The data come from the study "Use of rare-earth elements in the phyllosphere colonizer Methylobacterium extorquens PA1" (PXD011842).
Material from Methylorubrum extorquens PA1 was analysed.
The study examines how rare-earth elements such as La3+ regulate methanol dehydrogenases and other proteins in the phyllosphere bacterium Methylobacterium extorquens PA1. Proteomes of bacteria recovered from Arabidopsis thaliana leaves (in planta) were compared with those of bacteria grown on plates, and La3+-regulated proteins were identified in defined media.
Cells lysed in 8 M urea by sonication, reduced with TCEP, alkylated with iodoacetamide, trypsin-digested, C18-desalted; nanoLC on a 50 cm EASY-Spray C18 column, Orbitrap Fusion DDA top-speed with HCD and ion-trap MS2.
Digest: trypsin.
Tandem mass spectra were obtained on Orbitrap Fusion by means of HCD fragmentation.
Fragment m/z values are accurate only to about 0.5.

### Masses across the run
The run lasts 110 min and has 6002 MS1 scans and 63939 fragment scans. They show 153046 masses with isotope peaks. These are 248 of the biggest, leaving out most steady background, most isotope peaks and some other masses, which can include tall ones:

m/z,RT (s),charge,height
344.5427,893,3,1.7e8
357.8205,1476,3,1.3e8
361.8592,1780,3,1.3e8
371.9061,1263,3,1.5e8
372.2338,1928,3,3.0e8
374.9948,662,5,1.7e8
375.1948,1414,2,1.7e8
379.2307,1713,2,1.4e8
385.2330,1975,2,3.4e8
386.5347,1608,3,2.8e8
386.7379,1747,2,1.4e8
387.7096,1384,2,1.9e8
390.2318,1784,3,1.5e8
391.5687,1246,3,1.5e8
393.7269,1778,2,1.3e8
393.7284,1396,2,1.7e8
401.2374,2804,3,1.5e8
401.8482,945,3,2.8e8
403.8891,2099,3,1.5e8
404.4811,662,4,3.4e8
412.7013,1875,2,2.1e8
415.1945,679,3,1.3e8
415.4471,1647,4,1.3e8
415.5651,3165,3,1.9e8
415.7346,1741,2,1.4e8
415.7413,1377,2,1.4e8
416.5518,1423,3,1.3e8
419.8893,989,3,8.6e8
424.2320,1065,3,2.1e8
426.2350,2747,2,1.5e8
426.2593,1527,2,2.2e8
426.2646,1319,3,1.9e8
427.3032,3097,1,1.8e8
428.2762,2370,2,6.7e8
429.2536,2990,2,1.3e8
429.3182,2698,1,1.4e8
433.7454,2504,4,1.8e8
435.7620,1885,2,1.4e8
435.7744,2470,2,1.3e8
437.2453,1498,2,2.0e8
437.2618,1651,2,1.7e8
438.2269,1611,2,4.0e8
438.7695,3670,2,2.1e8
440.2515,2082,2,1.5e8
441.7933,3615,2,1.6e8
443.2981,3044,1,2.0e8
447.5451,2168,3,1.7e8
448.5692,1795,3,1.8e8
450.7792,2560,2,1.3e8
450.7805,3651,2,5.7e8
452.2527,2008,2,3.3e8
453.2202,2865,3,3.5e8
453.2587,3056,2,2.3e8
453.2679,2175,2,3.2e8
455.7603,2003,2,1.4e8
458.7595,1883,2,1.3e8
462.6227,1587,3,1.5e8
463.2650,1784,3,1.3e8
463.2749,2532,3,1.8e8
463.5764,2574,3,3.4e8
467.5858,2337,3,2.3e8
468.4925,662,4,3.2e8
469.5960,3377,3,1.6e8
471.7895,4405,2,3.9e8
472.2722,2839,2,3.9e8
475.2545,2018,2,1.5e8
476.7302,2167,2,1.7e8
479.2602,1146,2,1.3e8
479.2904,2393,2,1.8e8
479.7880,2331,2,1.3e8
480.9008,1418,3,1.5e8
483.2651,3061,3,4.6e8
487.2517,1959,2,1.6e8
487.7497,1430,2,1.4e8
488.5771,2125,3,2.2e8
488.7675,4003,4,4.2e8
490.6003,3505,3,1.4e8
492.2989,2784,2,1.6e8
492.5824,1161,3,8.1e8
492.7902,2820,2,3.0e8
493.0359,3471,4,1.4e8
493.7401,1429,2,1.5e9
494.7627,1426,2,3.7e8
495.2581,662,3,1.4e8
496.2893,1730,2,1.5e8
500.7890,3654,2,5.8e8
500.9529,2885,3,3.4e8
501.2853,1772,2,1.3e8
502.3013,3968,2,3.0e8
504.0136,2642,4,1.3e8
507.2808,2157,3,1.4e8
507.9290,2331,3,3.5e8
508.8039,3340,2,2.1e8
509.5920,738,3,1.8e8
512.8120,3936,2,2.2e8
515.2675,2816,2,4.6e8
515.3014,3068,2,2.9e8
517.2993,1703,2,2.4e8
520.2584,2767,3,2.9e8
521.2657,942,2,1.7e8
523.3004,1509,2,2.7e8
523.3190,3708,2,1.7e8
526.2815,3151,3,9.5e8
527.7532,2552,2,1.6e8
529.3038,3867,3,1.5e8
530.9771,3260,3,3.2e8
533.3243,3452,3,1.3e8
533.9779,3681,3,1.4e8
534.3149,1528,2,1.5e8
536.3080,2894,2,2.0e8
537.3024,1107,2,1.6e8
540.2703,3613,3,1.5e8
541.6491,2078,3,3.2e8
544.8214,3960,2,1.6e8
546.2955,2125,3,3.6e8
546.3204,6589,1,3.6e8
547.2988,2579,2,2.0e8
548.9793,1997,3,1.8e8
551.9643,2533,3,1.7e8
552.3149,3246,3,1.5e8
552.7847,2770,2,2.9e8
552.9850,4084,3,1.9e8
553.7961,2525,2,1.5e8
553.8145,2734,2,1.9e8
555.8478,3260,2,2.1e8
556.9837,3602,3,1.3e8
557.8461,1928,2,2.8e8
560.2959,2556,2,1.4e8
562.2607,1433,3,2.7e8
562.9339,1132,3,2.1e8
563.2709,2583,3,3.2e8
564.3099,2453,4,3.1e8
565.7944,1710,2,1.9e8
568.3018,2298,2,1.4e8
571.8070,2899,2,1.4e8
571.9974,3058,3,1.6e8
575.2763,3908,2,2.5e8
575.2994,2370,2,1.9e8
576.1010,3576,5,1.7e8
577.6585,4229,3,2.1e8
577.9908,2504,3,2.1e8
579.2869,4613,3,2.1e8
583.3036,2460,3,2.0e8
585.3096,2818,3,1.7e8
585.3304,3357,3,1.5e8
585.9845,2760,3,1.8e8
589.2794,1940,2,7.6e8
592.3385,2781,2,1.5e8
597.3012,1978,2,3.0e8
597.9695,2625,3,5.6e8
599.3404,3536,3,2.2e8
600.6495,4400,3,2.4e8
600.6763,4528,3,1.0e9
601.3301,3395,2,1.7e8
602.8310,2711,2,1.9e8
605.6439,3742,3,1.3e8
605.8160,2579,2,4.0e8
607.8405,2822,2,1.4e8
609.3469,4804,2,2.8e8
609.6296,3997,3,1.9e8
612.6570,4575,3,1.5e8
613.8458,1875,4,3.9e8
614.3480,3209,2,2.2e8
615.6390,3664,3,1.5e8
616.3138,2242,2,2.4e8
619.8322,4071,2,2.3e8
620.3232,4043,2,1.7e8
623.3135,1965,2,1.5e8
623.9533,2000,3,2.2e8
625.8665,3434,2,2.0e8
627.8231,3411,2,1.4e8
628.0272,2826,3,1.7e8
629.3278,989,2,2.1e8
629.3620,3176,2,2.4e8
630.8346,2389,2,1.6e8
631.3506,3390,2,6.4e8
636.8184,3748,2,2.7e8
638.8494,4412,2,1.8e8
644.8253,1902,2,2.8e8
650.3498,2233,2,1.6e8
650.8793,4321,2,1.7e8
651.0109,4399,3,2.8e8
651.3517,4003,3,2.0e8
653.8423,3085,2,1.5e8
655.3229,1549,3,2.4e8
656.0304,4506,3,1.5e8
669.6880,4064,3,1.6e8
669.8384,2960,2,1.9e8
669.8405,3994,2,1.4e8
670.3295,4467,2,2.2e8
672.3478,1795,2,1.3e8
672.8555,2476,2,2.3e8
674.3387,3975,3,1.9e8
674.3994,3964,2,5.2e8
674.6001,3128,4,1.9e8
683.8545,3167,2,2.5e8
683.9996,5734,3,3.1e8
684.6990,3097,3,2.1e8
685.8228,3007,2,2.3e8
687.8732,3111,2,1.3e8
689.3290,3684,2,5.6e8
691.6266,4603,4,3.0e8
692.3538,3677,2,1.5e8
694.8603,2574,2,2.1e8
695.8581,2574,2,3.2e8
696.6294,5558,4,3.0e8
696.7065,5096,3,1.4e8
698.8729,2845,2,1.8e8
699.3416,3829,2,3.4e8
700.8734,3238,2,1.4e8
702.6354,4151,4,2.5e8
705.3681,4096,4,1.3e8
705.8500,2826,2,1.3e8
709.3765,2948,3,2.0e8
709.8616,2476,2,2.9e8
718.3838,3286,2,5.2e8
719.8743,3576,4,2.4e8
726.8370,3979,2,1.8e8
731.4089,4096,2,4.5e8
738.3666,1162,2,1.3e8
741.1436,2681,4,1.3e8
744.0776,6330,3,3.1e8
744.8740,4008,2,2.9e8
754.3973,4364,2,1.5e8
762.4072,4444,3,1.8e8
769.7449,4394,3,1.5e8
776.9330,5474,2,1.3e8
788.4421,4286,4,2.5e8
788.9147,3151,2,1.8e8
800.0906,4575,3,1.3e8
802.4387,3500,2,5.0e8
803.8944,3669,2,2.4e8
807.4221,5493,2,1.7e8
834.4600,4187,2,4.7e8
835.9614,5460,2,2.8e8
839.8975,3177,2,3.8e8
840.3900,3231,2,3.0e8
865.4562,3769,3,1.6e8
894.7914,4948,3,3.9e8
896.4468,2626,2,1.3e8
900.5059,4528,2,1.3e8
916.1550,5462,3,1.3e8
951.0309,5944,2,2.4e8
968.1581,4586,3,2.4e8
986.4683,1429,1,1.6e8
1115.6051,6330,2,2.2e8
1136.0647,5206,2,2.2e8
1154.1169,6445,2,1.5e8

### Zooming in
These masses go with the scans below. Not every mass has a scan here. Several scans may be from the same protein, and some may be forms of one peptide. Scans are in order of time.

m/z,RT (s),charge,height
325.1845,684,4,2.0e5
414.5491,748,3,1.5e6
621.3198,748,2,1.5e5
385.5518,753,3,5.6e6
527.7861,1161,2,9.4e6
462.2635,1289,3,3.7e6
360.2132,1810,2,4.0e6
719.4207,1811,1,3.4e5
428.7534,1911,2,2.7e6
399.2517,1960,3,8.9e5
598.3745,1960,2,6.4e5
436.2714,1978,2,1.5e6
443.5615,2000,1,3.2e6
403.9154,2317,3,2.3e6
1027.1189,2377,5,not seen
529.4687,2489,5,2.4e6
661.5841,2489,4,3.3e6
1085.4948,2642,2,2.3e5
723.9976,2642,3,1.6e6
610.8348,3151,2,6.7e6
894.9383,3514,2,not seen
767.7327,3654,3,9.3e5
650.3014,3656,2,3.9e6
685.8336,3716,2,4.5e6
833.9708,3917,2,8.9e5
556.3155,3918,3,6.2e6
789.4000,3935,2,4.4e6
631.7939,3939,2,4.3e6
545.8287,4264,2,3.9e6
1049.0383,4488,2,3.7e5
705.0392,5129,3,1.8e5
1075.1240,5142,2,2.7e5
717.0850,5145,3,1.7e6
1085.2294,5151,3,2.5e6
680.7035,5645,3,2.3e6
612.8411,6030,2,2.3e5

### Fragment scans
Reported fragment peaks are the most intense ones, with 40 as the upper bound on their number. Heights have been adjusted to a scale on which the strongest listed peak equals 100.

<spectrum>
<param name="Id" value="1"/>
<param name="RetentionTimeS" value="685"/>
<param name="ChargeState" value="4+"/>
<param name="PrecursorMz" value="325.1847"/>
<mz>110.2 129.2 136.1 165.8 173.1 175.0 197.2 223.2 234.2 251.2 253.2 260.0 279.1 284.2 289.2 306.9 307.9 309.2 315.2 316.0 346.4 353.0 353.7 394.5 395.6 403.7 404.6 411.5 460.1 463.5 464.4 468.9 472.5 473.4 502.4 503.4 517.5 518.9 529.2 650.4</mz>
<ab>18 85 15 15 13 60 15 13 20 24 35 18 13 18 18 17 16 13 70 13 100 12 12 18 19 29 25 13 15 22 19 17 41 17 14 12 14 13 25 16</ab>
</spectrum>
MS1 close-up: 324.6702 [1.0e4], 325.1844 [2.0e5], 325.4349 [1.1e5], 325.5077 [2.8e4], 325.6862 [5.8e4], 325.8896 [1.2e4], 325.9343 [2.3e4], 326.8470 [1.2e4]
Fragment ions: H immonium at 110.2; y1 at 175.0; y8+++ at 315.2; y6++ at 346.4; y7++ at 403.7; y8++ at 472.5; y9++ at 529.2
Candidate sequences:
* IKLHDTAGMRR | 99%

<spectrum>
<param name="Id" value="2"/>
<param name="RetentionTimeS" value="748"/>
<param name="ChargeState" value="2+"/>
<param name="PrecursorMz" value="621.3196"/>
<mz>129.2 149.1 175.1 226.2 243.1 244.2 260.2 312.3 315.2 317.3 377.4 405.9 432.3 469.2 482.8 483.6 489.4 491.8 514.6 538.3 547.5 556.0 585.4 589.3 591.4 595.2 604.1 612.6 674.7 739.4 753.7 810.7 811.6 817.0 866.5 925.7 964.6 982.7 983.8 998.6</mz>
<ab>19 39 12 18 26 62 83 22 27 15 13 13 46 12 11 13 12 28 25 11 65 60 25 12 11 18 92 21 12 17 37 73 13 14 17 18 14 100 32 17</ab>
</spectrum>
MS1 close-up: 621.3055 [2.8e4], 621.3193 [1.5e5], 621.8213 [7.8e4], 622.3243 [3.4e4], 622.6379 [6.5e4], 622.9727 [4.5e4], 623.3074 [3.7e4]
Fragment ions: y1-H2O at 129.2; y2-H2O at 226.2; b2-NH3 at 243.1; y2 at 244.2; b2 at 260.2; y3 at 315.2; b3 at 317.3; y8++ at 377.4; y9++ at 405.9; b4 at 432.3; b5 at 489.4; y11++ at 491.8; y5 at 514.6; y12++ at 556.0; y6 at 585.4; prec-H2O++ at 612.6; y8 at 753.7; y9 at 810.7; y9 13C at 811.6; y10 at 925.7; y11-H2O at 964.6; y11 at 982.7; y11 13C at 983.8; b11 at 998.6
Candidate sequences:
* MQGDGPAAAKAPK | 99%

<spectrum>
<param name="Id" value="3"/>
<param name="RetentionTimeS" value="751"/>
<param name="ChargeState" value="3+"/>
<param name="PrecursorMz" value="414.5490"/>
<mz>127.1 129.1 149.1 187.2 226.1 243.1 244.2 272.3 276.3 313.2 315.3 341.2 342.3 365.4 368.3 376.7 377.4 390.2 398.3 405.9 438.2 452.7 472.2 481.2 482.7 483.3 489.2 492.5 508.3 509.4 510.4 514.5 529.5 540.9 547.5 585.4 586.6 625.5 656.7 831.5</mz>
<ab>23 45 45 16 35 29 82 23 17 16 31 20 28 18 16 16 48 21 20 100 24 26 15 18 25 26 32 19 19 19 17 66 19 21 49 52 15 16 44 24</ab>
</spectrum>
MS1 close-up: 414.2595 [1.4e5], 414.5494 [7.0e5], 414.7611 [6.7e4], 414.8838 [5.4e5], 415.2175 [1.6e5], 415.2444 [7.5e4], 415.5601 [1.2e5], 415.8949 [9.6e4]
The same neutral mass as scan 2, at another charge and at about the same time. The peaks in common include scan 2's b5, y2, y3, y5, y6, y8++ and y9++.
Fragment ions: y2-H2O at 226.1; b2-NH3 at 243.1; y2 at 244.2; y3 at 315.3; y8++ at 377.4; y9++ at 405.9; b5-NH3 at 472.2; b5 at 489.2; y5 at 514.5; y6 at 585.4; y6 13C at 586.6; y7 at 656.7
Candidate sequences:
* MQGDGPAAAKAPK | 99%

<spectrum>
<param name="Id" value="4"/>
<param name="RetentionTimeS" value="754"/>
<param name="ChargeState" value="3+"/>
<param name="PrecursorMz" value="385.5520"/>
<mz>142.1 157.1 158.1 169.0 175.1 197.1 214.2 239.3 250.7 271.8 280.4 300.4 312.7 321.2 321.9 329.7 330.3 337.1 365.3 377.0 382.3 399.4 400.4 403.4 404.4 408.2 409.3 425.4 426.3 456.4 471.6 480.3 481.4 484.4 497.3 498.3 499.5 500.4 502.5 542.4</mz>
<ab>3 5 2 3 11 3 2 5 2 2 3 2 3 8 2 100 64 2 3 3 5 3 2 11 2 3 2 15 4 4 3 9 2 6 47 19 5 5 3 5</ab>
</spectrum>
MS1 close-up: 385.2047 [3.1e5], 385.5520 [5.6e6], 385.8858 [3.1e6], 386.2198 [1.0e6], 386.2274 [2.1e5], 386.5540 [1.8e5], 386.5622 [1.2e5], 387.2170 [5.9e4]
Fragment ions: y1 at 175.1; b2 at 214.2; y5++ at 329.7; b4 at 382.3; y3 at 403.4; y3 13C at 404.4; b5-NH3 at 480.3; b5-NH3 13C at 481.4; b5 at 497.3; b5 13C at 498.3
Candidate sequences:
* RGPADVRVER | 99%

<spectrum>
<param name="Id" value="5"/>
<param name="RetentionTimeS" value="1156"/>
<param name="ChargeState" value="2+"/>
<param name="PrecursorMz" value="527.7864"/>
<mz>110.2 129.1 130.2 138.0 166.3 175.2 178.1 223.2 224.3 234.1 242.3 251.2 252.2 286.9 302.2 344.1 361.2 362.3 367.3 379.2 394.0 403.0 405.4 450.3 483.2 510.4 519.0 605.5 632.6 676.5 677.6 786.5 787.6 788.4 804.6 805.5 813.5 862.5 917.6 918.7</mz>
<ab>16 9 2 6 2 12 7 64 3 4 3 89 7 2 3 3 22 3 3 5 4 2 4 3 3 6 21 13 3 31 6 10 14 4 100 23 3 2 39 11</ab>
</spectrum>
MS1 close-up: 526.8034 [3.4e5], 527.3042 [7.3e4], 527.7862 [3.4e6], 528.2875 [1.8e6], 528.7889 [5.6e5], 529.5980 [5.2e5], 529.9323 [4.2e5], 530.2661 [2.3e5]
Fragment ions: y1 at 175.2; a2 at 223.2; b2 at 251.2; b3-H2O at 361.2; b3 at 379.2; y7++ at 403.0; y3 at 405.4; b4 at 450.3; prec-H2O++ at 519.0; y5 at 605.5; b6-H2O at 632.6; y6 at 676.5; y6 13C at 677.6; y7-H2O at 786.5; y7-NH3 at 787.6; y7-NH3 13C at 788.4; y7 at 804.6; y7 13C at 805.5; b8-H2O at 862.5; y8 at 917.6; y8 13C at 918.7
Candidate sequences:
* HLQASLTER | 99%

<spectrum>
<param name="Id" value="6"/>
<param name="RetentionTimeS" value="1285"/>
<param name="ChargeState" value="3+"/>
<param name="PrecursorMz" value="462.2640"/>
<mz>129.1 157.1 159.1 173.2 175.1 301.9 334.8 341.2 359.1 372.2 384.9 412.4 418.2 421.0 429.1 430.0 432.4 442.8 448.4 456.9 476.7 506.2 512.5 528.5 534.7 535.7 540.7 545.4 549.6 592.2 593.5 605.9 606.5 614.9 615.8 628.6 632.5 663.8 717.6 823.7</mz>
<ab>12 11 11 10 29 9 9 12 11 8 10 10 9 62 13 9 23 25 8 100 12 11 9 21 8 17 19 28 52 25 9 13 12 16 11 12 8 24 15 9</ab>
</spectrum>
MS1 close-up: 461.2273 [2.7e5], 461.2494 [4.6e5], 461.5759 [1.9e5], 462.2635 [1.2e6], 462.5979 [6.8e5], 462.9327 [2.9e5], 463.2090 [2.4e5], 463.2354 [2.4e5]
Fragment ions: y1-H2O at 157.1; y1 at 175.1; b6++ at 334.8; b8++ at 421.0; y4 at 432.4; b10++ at 506.2; b5 at 512.5; y5-NH3 at 528.5; y5 at 545.4; b11++ at 549.6; b12++ or y12-H2O++ at 605.9; y12++ at 614.9; y7 at 717.6
Candidate sequences:
* RGQIGRGDIGSIR | 99%

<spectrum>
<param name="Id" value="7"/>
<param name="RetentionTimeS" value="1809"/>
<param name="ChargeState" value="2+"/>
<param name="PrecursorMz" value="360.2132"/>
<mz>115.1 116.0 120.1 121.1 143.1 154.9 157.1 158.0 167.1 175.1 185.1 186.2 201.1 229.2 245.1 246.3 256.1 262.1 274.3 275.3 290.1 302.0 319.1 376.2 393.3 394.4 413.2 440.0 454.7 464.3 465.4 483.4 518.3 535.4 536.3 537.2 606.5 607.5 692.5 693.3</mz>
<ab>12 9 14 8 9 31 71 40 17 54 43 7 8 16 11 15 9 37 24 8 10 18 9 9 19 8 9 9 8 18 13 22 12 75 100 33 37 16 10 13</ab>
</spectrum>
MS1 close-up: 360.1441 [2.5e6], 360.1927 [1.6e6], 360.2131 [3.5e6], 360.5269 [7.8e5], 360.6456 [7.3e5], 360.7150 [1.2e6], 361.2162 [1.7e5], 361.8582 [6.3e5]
Fragment ions: F immonium at 120.1; a2 at 157.1; b2-H2O at 167.1; y1 at 175.1; b2 at 185.1; y2-NH3 at 229.2; y2 at 246.3; b3 at 256.1; y3-NH3 at 376.2; y3 at 393.3; y4 at 464.3; y5-NH3 at 518.3; y5 at 535.4; y6 at 606.5; y6 13C at 607.5
Candidate sequences:
* LAAAFAR | 99%

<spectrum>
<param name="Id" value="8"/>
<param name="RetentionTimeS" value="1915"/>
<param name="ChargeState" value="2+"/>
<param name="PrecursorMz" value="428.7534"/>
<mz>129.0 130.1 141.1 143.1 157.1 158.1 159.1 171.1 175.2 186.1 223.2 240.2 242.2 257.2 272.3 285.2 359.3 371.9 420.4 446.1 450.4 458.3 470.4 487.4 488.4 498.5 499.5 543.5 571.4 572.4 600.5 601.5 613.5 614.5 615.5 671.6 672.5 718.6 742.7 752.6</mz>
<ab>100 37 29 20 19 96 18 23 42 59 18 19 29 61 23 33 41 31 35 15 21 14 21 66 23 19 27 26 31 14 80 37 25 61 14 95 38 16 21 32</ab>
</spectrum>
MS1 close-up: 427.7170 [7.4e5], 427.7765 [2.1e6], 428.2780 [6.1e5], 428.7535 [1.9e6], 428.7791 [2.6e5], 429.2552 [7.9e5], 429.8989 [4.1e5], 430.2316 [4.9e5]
Fragment ions: y1-H2O at 157.1; a2 at 158.1; y1 at 175.2; b2 at 186.1; b3-NH3 at 240.2; b3 at 257.2; y3 at 359.3; y7++ at 371.9; y4-NH3 or a5 at 470.4; y4 at 487.4; y4 13C at 488.4; y5 at 600.5; y5 13C at 601.5; y6 at 671.6; y6 13C at 672.5
Candidate sequences:
* NAALQALR | 99%

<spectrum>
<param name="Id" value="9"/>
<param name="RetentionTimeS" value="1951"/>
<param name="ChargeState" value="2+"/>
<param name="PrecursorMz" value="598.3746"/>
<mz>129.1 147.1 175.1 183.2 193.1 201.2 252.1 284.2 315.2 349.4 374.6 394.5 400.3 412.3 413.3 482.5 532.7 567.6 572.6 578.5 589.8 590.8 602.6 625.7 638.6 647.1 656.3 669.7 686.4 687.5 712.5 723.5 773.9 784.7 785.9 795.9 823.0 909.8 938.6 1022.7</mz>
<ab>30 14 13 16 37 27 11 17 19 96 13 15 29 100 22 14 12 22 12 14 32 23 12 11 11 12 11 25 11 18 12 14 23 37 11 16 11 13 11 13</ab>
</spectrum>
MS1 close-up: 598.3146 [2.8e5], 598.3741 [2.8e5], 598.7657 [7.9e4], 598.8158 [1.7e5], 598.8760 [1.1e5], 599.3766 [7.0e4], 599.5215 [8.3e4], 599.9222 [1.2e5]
Fragment ions: y1-H2O at 129.1; y1 at 147.1; y2-NH3 at 201.2; y3 at 315.2; y4 at 412.3; y4 13C at 413.3; prec-H2O++ at 589.8; y7 at 723.5; b8 at 784.7; b8 13C at 785.9
Candidate sequences:
* KGTSVVLVPPAK | 99%

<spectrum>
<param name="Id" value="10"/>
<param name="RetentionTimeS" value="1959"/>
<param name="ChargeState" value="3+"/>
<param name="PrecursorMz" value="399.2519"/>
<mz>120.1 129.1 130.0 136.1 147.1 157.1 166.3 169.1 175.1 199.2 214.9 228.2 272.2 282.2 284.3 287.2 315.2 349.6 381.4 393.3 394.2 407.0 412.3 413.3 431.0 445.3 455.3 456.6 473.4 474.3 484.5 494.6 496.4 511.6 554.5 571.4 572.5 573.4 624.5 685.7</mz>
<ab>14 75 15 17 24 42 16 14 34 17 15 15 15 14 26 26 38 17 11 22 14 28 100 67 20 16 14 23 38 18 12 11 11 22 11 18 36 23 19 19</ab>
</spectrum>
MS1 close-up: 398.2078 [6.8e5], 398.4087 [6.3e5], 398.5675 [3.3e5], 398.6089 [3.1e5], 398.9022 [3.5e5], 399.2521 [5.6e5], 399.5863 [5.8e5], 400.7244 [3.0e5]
The same neutral mass as scan 9, at another charge and at about the same time. Shared peaks include scan 9's y1, y3 and y4.
Fragment ions: y1 at 147.1; b3 at 287.2; y3 at 315.2; y4 at 412.3; a5 at 445.3; y9++ or b5-H2O at 455.3; b5 at 473.4; b6 at 572.5; y6 at 624.5
Candidate sequences:
* KGTSVVLVPPAK | 99%

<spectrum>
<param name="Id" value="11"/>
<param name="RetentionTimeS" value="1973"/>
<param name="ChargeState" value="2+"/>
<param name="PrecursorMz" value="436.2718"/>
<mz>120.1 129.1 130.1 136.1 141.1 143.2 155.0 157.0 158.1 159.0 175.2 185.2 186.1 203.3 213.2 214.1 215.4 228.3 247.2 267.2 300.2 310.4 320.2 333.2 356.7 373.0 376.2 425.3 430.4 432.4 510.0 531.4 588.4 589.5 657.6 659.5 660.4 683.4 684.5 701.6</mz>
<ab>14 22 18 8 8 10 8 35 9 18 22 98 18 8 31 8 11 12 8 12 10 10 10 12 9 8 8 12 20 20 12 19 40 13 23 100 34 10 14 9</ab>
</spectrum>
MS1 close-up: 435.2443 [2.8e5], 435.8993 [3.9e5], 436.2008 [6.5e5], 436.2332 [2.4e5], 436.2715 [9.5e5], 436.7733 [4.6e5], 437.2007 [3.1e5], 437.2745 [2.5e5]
Fragment ions: y1 at 175.2; a2 at 185.2; b2 at 213.2; y3 at 333.2; y4 at 432.4; y5 at 531.4; y6 at 588.4; y6 13C at 589.5; y7 at 659.5; y7 13C at 660.4
Candidate sequences:
* VIAGVVTGR | 99%

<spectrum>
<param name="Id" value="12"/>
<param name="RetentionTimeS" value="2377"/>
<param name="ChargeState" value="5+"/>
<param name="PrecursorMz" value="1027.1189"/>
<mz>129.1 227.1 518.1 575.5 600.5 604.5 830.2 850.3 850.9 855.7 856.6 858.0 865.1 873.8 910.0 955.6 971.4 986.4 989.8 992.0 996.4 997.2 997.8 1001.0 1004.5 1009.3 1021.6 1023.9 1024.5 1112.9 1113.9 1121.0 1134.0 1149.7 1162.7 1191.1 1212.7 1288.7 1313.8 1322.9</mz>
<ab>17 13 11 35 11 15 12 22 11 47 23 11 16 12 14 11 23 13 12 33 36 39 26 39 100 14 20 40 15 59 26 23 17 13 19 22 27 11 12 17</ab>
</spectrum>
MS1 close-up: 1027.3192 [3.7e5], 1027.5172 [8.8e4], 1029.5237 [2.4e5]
Fragment ions: no assignments
Candidate sequences: no reliable match

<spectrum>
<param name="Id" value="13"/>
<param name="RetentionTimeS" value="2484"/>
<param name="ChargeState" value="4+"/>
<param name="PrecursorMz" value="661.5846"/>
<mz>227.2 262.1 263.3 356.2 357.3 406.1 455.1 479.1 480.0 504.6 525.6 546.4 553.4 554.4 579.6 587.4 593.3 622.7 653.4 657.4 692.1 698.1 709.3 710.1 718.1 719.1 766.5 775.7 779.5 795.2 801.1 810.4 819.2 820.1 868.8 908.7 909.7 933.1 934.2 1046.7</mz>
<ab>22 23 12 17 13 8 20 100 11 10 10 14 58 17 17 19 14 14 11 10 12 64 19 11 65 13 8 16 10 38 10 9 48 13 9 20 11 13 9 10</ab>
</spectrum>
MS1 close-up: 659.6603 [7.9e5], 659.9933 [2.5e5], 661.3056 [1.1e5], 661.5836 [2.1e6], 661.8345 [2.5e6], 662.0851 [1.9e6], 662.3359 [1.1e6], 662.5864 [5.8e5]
Fragment ions: b2-NH3 at 227.2; y2 at 262.1; b8++ at 455.1; y12+++ at 479.1; b9++ at 504.6; b5 at 553.4; b5 13C at 554.4; y15+++ at 579.6; y16+++ at 622.7; prec-H2O++++ at 657.4; y18+++ at 698.1; y12++ at 718.1; y13++ at 775.7; b7 at 779.5; y21+++ at 801.1; y14++ at 819.2; y15++ at 868.8; b8 at 908.7; b8 13C at 909.7; y16++ at 933.1
Candidate sequences:
* SRIPVPEEVSDPAYETSRRPDSR | 99%

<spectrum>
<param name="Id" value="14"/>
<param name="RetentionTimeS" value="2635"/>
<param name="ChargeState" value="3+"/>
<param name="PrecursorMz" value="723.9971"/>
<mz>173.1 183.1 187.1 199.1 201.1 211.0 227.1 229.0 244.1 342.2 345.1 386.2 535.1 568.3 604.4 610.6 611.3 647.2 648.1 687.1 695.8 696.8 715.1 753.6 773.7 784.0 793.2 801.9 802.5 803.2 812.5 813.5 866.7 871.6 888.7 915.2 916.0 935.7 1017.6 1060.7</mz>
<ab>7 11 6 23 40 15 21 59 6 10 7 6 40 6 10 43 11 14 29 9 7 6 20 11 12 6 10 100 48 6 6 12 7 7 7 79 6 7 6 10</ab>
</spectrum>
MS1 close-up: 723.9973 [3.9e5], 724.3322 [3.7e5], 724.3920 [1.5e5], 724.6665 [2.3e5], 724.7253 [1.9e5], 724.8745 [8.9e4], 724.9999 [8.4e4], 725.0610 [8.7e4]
Fragment ions: y3++ at 173.1; a2 at 201.1; b2-H2O at 211.0; b2 at 229.0; b3 at 342.2; y3 at 345.1; y15+++ at 535.1; b5 at 568.3; y17-H2O+++ at 604.4; y17+++ at 610.6; y18+++ at 648.1; y13-H2O++ or y13-NH3++ at 687.1; y13++ at 695.8; y14++ at 753.6; y8 at 773.7; y15-H2O++ or y15-NH3++ at 793.2; y15++ at 801.9; y16++ at 866.7; y17++ at 915.2; y10 at 1017.6
Candidate sequences:
* EVLPEPDEEDEDGEGGKGLR | 99%

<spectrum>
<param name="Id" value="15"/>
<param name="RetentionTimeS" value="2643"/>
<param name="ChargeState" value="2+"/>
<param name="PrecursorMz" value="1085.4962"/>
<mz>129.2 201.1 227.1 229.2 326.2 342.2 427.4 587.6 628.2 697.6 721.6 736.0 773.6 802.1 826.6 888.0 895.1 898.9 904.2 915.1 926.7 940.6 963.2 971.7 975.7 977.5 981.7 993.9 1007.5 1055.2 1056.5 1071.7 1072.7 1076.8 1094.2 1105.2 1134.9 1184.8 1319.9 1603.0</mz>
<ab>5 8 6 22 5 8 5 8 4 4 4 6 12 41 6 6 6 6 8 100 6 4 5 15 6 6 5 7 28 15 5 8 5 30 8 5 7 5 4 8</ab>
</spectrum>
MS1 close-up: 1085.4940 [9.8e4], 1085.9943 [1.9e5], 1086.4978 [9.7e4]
The same neutral mass as scan 14, in a different charge state and at about the same time. The peaks in common include that scan's b2, b3, y8, y15++ and y17++.
Fragment ions: a2 at 201.1; b2 at 229.2; b3 at 342.2; y6 at 587.6; y8 at 773.6; y15++ at 802.1; y17++ at 915.1; y18++ at 971.7; prec-H2O++ at 1076.8; y15 at 1603.0
Candidate sequences:
* EVLPEPDEEDEDGEGGKGLR | 90%

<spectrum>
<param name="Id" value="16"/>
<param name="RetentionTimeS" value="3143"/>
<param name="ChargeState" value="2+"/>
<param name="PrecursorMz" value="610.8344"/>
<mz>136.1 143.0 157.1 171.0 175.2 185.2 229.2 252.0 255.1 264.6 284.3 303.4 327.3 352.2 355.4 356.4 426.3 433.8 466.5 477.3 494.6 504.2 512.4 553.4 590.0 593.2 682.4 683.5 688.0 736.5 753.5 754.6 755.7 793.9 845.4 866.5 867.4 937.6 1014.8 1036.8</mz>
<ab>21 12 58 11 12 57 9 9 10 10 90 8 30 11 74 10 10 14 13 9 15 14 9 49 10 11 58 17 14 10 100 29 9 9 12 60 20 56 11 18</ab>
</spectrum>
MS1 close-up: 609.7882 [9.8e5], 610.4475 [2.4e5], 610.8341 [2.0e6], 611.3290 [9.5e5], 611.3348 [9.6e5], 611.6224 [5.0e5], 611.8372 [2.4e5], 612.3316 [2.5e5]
Fragment ions: Y immonium at 136.1; y1 at 175.2; b2 at 185.2; b3 at 284.3; y2 at 303.4; a4 at 327.3; b4 at 355.4; b4 13C at 356.4; y7++ at 433.8; y3 at 466.5; y4 at 553.4; y5 at 682.4; y5 13C at 683.5; y6-NH3 at 736.5; y6 at 753.5; y6 13C at 754.6; y7 at 866.5; y7 13C at 867.4; y8 at 937.6; y9 at 1036.8
Candidate sequences:
* AIVALAESYQR | 99%

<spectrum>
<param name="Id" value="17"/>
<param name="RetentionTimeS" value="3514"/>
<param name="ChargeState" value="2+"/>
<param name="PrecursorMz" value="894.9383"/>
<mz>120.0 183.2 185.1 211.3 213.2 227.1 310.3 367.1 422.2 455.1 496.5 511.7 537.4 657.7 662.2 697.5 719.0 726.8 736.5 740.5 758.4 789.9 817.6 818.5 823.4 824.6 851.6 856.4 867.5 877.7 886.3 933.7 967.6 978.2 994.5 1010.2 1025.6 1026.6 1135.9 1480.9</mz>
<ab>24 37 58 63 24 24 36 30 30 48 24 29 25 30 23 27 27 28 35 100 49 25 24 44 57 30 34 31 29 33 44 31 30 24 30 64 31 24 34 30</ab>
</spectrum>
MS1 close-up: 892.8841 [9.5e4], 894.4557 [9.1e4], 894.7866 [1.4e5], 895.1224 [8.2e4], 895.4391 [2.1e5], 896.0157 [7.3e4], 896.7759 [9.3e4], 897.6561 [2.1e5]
Fragment ions: a2 at 183.2; b2 at 211.3; b3 at 310.3; a7 at 736.5; y13++ at 740.5; y14++ at 789.9; y7 at 823.4; y7 13C at 824.6; b8 at 851.6; prec-H2O++ at 886.3; y9 at 1025.6; y9 13C at 1026.6
Candidate sequences:
* IPVPEEVSDPAYETSR | 90%

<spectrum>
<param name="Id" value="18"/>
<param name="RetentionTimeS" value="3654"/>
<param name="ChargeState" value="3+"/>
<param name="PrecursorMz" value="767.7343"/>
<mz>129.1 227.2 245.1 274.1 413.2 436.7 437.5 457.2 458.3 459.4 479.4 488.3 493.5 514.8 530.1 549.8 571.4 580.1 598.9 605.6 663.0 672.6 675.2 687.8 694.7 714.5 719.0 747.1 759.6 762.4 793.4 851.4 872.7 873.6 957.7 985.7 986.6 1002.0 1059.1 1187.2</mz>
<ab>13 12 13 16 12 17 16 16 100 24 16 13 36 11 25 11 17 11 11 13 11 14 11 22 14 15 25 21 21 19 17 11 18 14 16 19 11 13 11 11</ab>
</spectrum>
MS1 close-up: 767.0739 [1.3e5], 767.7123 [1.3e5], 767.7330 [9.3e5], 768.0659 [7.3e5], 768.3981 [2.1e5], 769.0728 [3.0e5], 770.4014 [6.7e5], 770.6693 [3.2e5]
Fragment ions: y4 at 458.3; y4 13C at 459.4; b9++ at 493.5; y5 at 571.4; b5 at 605.6; y6 at 672.6; y7 or b7 at 759.6; b8 at 872.7; y8 at 873.6; a9 at 957.7; b9 at 985.7; b9 13C at 986.6
Candidate sequences:
* LYRGDGPLLIGESGNSTLPARD | 90%

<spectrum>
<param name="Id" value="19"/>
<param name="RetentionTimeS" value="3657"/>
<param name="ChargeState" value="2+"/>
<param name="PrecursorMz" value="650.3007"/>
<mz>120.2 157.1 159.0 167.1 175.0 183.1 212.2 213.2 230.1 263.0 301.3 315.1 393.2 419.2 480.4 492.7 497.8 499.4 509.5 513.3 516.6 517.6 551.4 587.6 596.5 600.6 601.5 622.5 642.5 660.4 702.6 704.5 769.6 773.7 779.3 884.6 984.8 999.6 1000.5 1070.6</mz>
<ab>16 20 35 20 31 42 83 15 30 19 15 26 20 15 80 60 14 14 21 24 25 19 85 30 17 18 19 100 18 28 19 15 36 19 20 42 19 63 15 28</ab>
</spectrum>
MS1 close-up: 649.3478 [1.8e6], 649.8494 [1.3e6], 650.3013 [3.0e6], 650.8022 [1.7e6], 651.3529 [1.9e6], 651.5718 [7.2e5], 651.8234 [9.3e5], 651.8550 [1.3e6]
Fragment ions: F immonium at 120.2; y1-H2O at 157.1; b2 at 159.0; y1 at 175.0; b3-H2O at 212.2; b3 at 230.1; b4 at 301.3; y3 at 393.2; y4 at 480.4; b6-H2O at 513.3; y5 at 551.4; y6 at 622.5; b7-H2O at 660.4; y7 at 769.6; y8 at 884.6; y9 at 999.6; y9 13C at 1000.5; y10 at 1070.6
Candidate sequences:
* ASAADDFAASFAR | 99%

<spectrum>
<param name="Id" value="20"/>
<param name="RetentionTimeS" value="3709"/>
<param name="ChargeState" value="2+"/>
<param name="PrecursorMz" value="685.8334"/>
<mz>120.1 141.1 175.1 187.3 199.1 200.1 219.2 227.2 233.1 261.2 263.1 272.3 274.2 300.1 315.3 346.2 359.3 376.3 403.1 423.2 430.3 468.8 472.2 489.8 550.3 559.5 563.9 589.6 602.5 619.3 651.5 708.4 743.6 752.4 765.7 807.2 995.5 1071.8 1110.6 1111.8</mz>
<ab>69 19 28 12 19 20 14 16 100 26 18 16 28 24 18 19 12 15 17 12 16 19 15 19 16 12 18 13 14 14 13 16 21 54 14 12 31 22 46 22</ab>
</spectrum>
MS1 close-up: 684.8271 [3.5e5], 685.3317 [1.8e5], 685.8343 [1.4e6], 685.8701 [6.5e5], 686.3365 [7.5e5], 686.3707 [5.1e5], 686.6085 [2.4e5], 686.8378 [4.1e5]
Fragment ions: F immonium at 120.1; y1 at 175.1; a2 at 233.1; b2 at 261.2; y2 at 274.2; b3 at 376.3; y3 at 403.1; b4-H2O at 472.2; y4 at 550.3; b5 at 619.3; y5 at 651.5; y6 at 752.4; y8 at 995.5; y9 at 1110.6; y9 13C at 1111.8
Candidate sequences:
* IFDNETTFEVR | 99%

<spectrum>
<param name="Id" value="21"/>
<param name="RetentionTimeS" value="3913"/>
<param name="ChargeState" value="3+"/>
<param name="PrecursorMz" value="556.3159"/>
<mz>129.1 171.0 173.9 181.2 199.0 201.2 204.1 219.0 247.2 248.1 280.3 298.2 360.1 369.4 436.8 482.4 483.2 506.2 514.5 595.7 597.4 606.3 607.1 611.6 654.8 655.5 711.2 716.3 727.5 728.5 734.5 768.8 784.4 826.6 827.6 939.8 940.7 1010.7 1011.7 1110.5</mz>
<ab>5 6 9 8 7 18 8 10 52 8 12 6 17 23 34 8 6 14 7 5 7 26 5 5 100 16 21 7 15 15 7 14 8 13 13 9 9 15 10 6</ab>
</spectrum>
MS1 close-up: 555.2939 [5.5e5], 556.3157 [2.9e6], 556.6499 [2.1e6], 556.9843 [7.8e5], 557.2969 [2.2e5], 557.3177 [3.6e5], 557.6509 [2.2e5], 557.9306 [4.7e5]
Fragment ions: y2 at 204.1; b2 at 247.2; b3 at 360.1; y13+++ at 436.8; y10++ at 506.2; y5 at 514.5; y12++ at 606.3; y13++ at 654.8; y14++ at 711.2; y7 at 727.5; y15++ at 768.8; y8 at 826.6; y9 at 939.8; b9 at 940.7; y10 at 1010.7; y10 13C at 1011.7
Candidate sequences:
* MDLPTVAIVGRPNVGK | 99%

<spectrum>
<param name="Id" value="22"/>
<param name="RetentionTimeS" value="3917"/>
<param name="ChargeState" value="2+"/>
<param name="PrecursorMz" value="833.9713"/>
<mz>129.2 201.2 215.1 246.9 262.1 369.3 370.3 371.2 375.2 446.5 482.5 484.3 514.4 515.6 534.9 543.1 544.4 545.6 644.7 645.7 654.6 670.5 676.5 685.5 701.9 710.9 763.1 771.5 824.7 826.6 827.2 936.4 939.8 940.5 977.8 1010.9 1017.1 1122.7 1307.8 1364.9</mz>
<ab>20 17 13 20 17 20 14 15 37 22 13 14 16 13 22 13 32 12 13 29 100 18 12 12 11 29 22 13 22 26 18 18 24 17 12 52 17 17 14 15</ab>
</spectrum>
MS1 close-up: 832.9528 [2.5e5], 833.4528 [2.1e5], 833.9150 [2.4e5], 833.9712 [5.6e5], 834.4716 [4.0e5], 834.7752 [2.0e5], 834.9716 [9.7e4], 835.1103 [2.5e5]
The same neutral mass as scan 21, in a different charge state and at about the same time. Recurring here: that scan's b2, y5, y8, y9, y10 and y13++.
Fragment ions: y1-H2O at 129.2; b2 at 246.9; y5 at 514.4; y13-H2O++ at 645.7; y13++ at 654.6; y6 at 670.5; y8 at 826.6; y9 at 939.8; y10 at 1010.9; y13 at 1307.8; b13 at 1364.9
Candidate sequences:
* MDLPTVAIVGRPNVGK | 99%

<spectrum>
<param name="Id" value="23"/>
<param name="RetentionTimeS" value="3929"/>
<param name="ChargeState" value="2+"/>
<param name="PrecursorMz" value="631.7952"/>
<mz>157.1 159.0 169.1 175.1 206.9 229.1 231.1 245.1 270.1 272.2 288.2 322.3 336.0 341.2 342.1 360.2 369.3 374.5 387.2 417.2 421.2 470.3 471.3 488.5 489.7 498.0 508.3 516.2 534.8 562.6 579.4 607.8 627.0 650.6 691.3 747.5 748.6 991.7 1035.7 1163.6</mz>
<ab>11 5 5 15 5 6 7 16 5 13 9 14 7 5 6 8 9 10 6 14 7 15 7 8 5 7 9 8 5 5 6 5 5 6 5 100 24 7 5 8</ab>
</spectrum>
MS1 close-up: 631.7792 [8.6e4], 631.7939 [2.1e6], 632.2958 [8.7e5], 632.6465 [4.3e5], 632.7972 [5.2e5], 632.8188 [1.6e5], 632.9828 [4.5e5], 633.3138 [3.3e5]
Fragment ions: b2 at 157.1; y1 at 175.1; b3 at 272.2; y2 at 322.3; b4-H2O at 369.3; y6++ at 374.5; b4 at 387.2; y3 at 508.3; b5 at 516.2; y4 at 579.4; y6 at 747.5; y6 13C at 748.6; y10 at 1163.6
Candidate sequences:
* VGDDEPAAWFR | 99%

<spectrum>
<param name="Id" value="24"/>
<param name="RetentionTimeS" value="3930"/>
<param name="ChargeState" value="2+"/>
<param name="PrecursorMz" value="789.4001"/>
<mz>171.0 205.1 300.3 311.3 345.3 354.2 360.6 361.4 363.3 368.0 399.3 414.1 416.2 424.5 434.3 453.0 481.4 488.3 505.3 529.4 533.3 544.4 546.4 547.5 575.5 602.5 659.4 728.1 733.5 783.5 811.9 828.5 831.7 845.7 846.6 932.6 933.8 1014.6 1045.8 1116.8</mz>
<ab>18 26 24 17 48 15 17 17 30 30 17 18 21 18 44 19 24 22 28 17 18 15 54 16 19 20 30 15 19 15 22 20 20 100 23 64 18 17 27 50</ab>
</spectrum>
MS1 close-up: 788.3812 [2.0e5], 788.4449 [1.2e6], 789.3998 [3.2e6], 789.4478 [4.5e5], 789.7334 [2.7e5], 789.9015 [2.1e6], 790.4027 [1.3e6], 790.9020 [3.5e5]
Fragment ions: b2 at 205.1; b4-H2O at 345.3; y3 at 361.4; b4 at 363.3; a5 at 434.3; a6 at 505.3; y5-NH3 at 529.4; b6 at 533.3; y5 at 546.4; y5 13C at 547.5; y6 at 659.4; b8 at 733.5; y8-NH3 at 828.5; y8 at 845.7; y8 13C at 846.6; y9 at 932.6; b11-H2O at 1014.6; y10 at 1045.8; y11 at 1116.8
Candidate sequences:
* GFSAVALSGELGQGER | 99%

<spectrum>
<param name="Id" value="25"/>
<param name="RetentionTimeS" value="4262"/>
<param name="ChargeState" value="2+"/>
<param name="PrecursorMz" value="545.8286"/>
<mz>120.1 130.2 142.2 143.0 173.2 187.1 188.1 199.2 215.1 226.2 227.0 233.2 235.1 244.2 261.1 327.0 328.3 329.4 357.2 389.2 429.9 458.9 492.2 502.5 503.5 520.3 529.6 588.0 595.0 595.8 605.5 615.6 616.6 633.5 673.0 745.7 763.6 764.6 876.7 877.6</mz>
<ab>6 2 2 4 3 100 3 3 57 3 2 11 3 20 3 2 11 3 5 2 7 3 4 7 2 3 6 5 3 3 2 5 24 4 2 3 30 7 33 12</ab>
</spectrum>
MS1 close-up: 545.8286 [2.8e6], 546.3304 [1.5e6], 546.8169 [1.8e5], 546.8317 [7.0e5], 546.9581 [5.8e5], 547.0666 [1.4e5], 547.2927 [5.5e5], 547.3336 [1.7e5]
Fragment ions: F immonium at 120.1; y1-NH3 at 130.2; a2 at 187.1; b2 at 215.1; y2 at 244.2; b3 at 328.3; y3 at 357.2; y5 at 529.6; a6 at 605.5; b6-H2O at 615.6; y6 at 616.6; b6 at 633.5; y7 at 763.6; y7 13C at 764.6; y8 at 876.7; y8 13C at 877.6
Candidate sequences:
* TLLFSATLPK | 99%

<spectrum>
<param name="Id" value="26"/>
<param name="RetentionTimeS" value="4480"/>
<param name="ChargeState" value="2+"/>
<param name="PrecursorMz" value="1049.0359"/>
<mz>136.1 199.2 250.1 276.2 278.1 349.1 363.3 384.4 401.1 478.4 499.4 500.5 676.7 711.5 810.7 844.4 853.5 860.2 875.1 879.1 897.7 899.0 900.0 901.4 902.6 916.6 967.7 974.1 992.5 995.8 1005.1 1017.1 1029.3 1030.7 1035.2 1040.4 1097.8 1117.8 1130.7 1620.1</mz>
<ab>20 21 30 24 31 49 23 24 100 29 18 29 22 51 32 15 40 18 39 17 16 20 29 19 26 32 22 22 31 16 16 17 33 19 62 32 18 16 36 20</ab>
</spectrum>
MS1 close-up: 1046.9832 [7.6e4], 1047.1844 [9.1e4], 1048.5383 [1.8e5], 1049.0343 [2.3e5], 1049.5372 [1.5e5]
Fragment ions: Y immonium at 136.1; a2 at 250.1; b2 at 278.1; b3 at 349.1; y3-NH3 at 384.4; y3 at 401.1; b4 at 478.4; y4 at 500.5; y13++ at 711.5; y15++ at 810.7; a8 at 844.4; y16++ at 875.1; prec-H2O++ at 1040.4; y10 at 1097.8; y15 at 1620.1
Candidate sequences:
* NYAEPTPVQQAVLDAVPER | 90%

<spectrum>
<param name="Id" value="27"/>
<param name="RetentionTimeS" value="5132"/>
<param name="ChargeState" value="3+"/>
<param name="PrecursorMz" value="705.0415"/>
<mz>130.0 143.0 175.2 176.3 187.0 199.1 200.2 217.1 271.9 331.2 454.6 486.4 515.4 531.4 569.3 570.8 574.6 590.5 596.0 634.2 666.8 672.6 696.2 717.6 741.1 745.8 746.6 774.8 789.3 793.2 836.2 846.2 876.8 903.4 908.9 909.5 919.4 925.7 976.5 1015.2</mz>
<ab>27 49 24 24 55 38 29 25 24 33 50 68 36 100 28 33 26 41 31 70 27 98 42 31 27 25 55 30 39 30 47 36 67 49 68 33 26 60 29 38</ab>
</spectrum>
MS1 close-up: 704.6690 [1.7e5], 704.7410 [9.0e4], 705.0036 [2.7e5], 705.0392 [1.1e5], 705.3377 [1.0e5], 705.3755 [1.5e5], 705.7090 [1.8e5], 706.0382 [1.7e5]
Fragment ions: no assignments
Candidate sequences: no peptide assigned

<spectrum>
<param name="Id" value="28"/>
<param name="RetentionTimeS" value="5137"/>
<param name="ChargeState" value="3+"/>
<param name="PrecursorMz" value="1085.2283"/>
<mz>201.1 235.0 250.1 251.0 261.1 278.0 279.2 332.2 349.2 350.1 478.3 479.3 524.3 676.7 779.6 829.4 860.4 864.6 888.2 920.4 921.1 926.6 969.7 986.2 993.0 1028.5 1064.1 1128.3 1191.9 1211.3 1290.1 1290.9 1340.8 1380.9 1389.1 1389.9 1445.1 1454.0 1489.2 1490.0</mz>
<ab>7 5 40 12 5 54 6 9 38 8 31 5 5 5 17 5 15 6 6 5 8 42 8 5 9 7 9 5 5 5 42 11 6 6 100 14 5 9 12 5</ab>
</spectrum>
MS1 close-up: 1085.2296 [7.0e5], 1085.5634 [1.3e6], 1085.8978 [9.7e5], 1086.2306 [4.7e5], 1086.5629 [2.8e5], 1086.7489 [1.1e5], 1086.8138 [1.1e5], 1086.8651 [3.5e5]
Compared with scan 26, this peptide measures about 1156.61 Da heavier. Recurring here: scan 26's b2, b3 and b4. Moved by the same mass, divided by the ion's charge: scan 26's y13++ to 1290.1 (y25++ here), y15++ to 1389.1 (y27++ here).
Fragment ions: a2 at 250.1; b2-NH3 at 261.1; b2 at 278.0; b3-NH3 at 332.2; b3 at 349.2; b3 13C at 350.1; b4 at 478.3; b4 13C at 479.3; y15++ at 779.6; y16++ at 829.4; y25+++ at 860.4; y17++ at 864.6; y27+++ at 926.6; y29+++ at 993.0; y20++ at 1028.5; y23++ at 1191.9; y25++ at 1290.1; y27++ at 1389.1; b27++ at 1454.0; y29++ at 1489.2
Candidate sequences:
* NYAEPTPVQQAVLDAVPERDLLVSAQTGSGK | 90%

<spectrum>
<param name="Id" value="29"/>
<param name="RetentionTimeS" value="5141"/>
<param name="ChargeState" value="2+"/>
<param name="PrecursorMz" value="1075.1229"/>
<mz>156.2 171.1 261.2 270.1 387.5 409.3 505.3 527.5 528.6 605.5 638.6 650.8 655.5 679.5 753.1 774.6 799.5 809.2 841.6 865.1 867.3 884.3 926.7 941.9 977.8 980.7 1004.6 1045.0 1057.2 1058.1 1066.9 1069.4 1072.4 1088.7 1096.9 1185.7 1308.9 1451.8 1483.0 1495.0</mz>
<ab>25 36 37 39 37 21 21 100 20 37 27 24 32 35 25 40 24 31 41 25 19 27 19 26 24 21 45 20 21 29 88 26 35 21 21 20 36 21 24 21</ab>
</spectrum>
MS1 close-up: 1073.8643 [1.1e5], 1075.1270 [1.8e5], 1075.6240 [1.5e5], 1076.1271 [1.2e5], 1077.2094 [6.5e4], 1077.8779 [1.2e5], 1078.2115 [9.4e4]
Fragment ions: b2 at 171.1; b3 at 270.1; y5 at 527.5; y5 13C at 528.6; b11++ at 605.5; y6-NH3 at 638.6; y6 at 655.5; y8 at 841.6; y16++ at 884.3; b10 at 1096.9; b12 at 1308.9; y13 at 1483.0; b14 at 1495.0
Candidate sequences:
* AVVIGLNKWDLVADQPGLLK | 90%

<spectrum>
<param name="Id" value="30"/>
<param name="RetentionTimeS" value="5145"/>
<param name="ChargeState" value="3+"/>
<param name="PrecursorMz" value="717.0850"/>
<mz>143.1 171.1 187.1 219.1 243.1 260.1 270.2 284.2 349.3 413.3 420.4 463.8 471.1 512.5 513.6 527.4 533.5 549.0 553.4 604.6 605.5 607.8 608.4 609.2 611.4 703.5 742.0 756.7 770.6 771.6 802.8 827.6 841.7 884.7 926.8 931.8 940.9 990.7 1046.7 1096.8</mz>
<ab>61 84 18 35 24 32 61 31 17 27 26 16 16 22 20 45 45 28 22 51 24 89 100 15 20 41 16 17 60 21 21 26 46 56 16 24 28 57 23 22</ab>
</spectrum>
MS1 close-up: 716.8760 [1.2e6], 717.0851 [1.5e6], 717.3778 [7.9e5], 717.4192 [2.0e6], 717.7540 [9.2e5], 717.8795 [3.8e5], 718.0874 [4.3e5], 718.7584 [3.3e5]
The same neutral mass as scan 29, in a different charge state and at about the same time. Recurring here: that scan's b2, b3, b10 and y8.
Fragment ions: a2 at 143.1; b2 at 171.1; y2-NH3 at 243.1; y2 at 260.1; b3 at 270.2; y4-NH3 at 413.3; y9++ at 471.1; y5 or y10++ at 527.4; b10++ at 549.0; b6 at 553.4; y13++ at 742.0; y7 at 770.6; y7 13C at 771.6; y8 at 841.7; y17-H2O++ at 931.8; y17++ at 940.9; b10 at 1096.8
Candidate sequences:
* AVVIGLNKWDLVADQPGLLK | 99%

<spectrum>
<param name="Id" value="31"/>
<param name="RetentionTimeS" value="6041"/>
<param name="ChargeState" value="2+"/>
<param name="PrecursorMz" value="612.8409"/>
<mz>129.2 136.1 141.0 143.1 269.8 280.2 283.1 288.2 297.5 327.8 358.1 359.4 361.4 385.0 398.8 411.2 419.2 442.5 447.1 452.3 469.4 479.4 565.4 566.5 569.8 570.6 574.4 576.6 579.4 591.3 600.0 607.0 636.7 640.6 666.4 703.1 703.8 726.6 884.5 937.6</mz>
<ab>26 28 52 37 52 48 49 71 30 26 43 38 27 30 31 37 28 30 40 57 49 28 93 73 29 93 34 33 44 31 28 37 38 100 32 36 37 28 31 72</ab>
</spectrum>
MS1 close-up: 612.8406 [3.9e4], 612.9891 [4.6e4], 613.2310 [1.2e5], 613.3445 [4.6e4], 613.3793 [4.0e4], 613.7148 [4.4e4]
Fragment ions: b1 at 141.0; b2 at 288.2; y3 at 359.4; y9++ at 469.4; y6 at 640.6; y9 at 937.6
Candidate sequences:
* [Carbamyl]-PFPSLPSPLAR | 80%

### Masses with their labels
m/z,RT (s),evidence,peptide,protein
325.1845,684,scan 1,IKLHDTAGMRR,engA
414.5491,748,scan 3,MQGDGPAAAKAPK,"Putative ATP-independent RNA helicase, DEAD/DEAH-box family protein (A0A2N9AJF3)"
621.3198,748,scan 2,MQGDGPAAAKAPK,"Putative ATP-independent RNA helicase, DEAD/DEAH-box family protein (A0A2N9AJF3)"
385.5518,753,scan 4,RGPADVRVER,"Putative ATP-independent RNA helicase, DEAD/DEAH-box family protein (A0A2N9AJF3)"
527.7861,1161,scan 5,HLQASLTER,"Putative ATP-independent RNA helicase, DEAD/DEAH-box family protein (A0A2N9AJF3)"
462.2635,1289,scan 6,RGQIGRGDIGSIR,"Putative ATP-independent RNA helicase, DEAD/DEAH-box family protein (A0A2N9AJF3)"
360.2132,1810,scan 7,LAAAFAR,"Putative ATP-independent RNA helicase, DEAD/DEAH-box family protein (A0A2N9AJF3)"
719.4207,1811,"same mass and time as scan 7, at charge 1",LAAAFAR,"Putative ATP-independent RNA helicase, DEAD/DEAH-box family protein (A0A2N9AJF3)"
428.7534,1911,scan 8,NAALQALR,"Putative ATP-independent RNA helicase, DEAD/DEAH-box family protein (A0A2N9AJF3)"
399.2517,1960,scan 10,KGTSVVLVPPAK,"Putative ATP-independent RNA helicase, DEAD/DEAH-box family protein (A0A2N9AJF3)"
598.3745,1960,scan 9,KGTSVVLVPPAK,"Putative ATP-independent RNA helicase, DEAD/DEAH-box family protein (A0A2N9AJF3)"
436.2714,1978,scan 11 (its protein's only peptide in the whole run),VIAGVVTGR,Tetrahydromethanopterin synthesis protein (Q8GEL1) (rests on one peptide)
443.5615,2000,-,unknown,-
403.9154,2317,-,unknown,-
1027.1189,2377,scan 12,unknown,-
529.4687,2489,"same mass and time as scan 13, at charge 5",SRIPVPEEVSDPAYETSRRPDSR,"Putative ATP-independent RNA helicase, DEAD/DEAH-box family protein (A0A2N9AJF3)"
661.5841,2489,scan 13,SRIPVPEEVSDPAYETSRRPDSR,"Putative ATP-independent RNA helicase, DEAD/DEAH-box family protein (A0A2N9AJF3)"
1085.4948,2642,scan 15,EVLPEPDEEDEDGEGGKGLR,engA
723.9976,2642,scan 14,EVLPEPDEEDEDGEGGKGLR,engA
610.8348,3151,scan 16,AIVALAESYQR,"Putative ATP-independent RNA helicase, DEAD/DEAH-box family protein (A0A2N9AJF3)"
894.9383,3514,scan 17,IPVPEEVSDPAYETSR,"Putative ATP-independent RNA helicase, DEAD/DEAH-box family protein (A0A2N9AJF3)"
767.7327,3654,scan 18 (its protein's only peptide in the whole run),LYRGDGPLLIGESGNSTLPARD,AI-2E family transporter (A0AAX3WP46) (rests on one peptide)
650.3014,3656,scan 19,ASAADDFAASFAR,"Putative ATP-independent RNA helicase, DEAD/DEAH-box family protein (A0A2N9AJF3)"
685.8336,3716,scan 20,IFDNETTFEVR,"Putative ATP-independent RNA helicase, DEAD/DEAH-box family protein (A0A2N9AJF3)"
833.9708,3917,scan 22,MDLPTVAIVGRPNVGK,engA
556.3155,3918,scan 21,MDLPTVAIVGRPNVGK,engA
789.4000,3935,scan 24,GFSAVALSGELGQGER,"Putative ATP-independent RNA helicase, DEAD/DEAH-box family protein (A0A2N9AJF3)"
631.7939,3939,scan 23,VGDDEPAAWFR,"Putative ATP-independent RNA helicase, DEAD/DEAH-box family protein (A0A2N9AJF3)"
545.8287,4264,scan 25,TLLFSATLPK,"Putative ATP-independent RNA helicase, DEAD/DEAH-box family protein (A0A2N9AJF3)"
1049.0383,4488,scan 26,NYAEPTPVQQAVLDAVPER,"Putative ATP-independent RNA helicase, DEAD/DEAH-box family protein (A0A2N9AJF3)"
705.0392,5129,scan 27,unknown,-
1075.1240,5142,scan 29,AVVIGLNKWDLVADQPGLLK,engA
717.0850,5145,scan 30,AVVIGLNKWDLVADQPGLLK,engA
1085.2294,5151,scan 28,NYAEPTPVQQAVLDAVPERDLLVSAQTGSGK,"Putative ATP-independent RNA helicase, DEAD/DEAH-box family protein (A0A2N9AJF3)"
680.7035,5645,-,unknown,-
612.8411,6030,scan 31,[Carbamyl]-PFPSLPSPLAR (uncertain),"Putative ATP-independent RNA helicase, DEAD/DEAH-box family protein (A0A2N9AJF3), if the peptide is right"

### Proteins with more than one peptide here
- Scans 1, 14, 15, 21, 22, 29 and 30: 4 peptides of GTPase Der (engA, A0A1S1P018, Methylorubrum extorquens). These scans cover residues 1-16, 162-181, 229-239 and 292-311 of its 446 residues.
- Scans 2, 3, 4, 5, 6, 7, 8, 9, 10, 13, 16, 17, 19, 20, 23, 24, 25, 26 and 28: 17 peptides of Putative ATP-independent RNA helicase, DEAD/DEAH-box family protein (TK0001_0872, A0A2N9AJF3, Methylorubrum extorquens). These scans cover residues 18-48, 180-200, 257-289, 339-350, 418-424, 428-450, 460-470 and 491-550 of its 568 residues. Scan 31 may belong here too.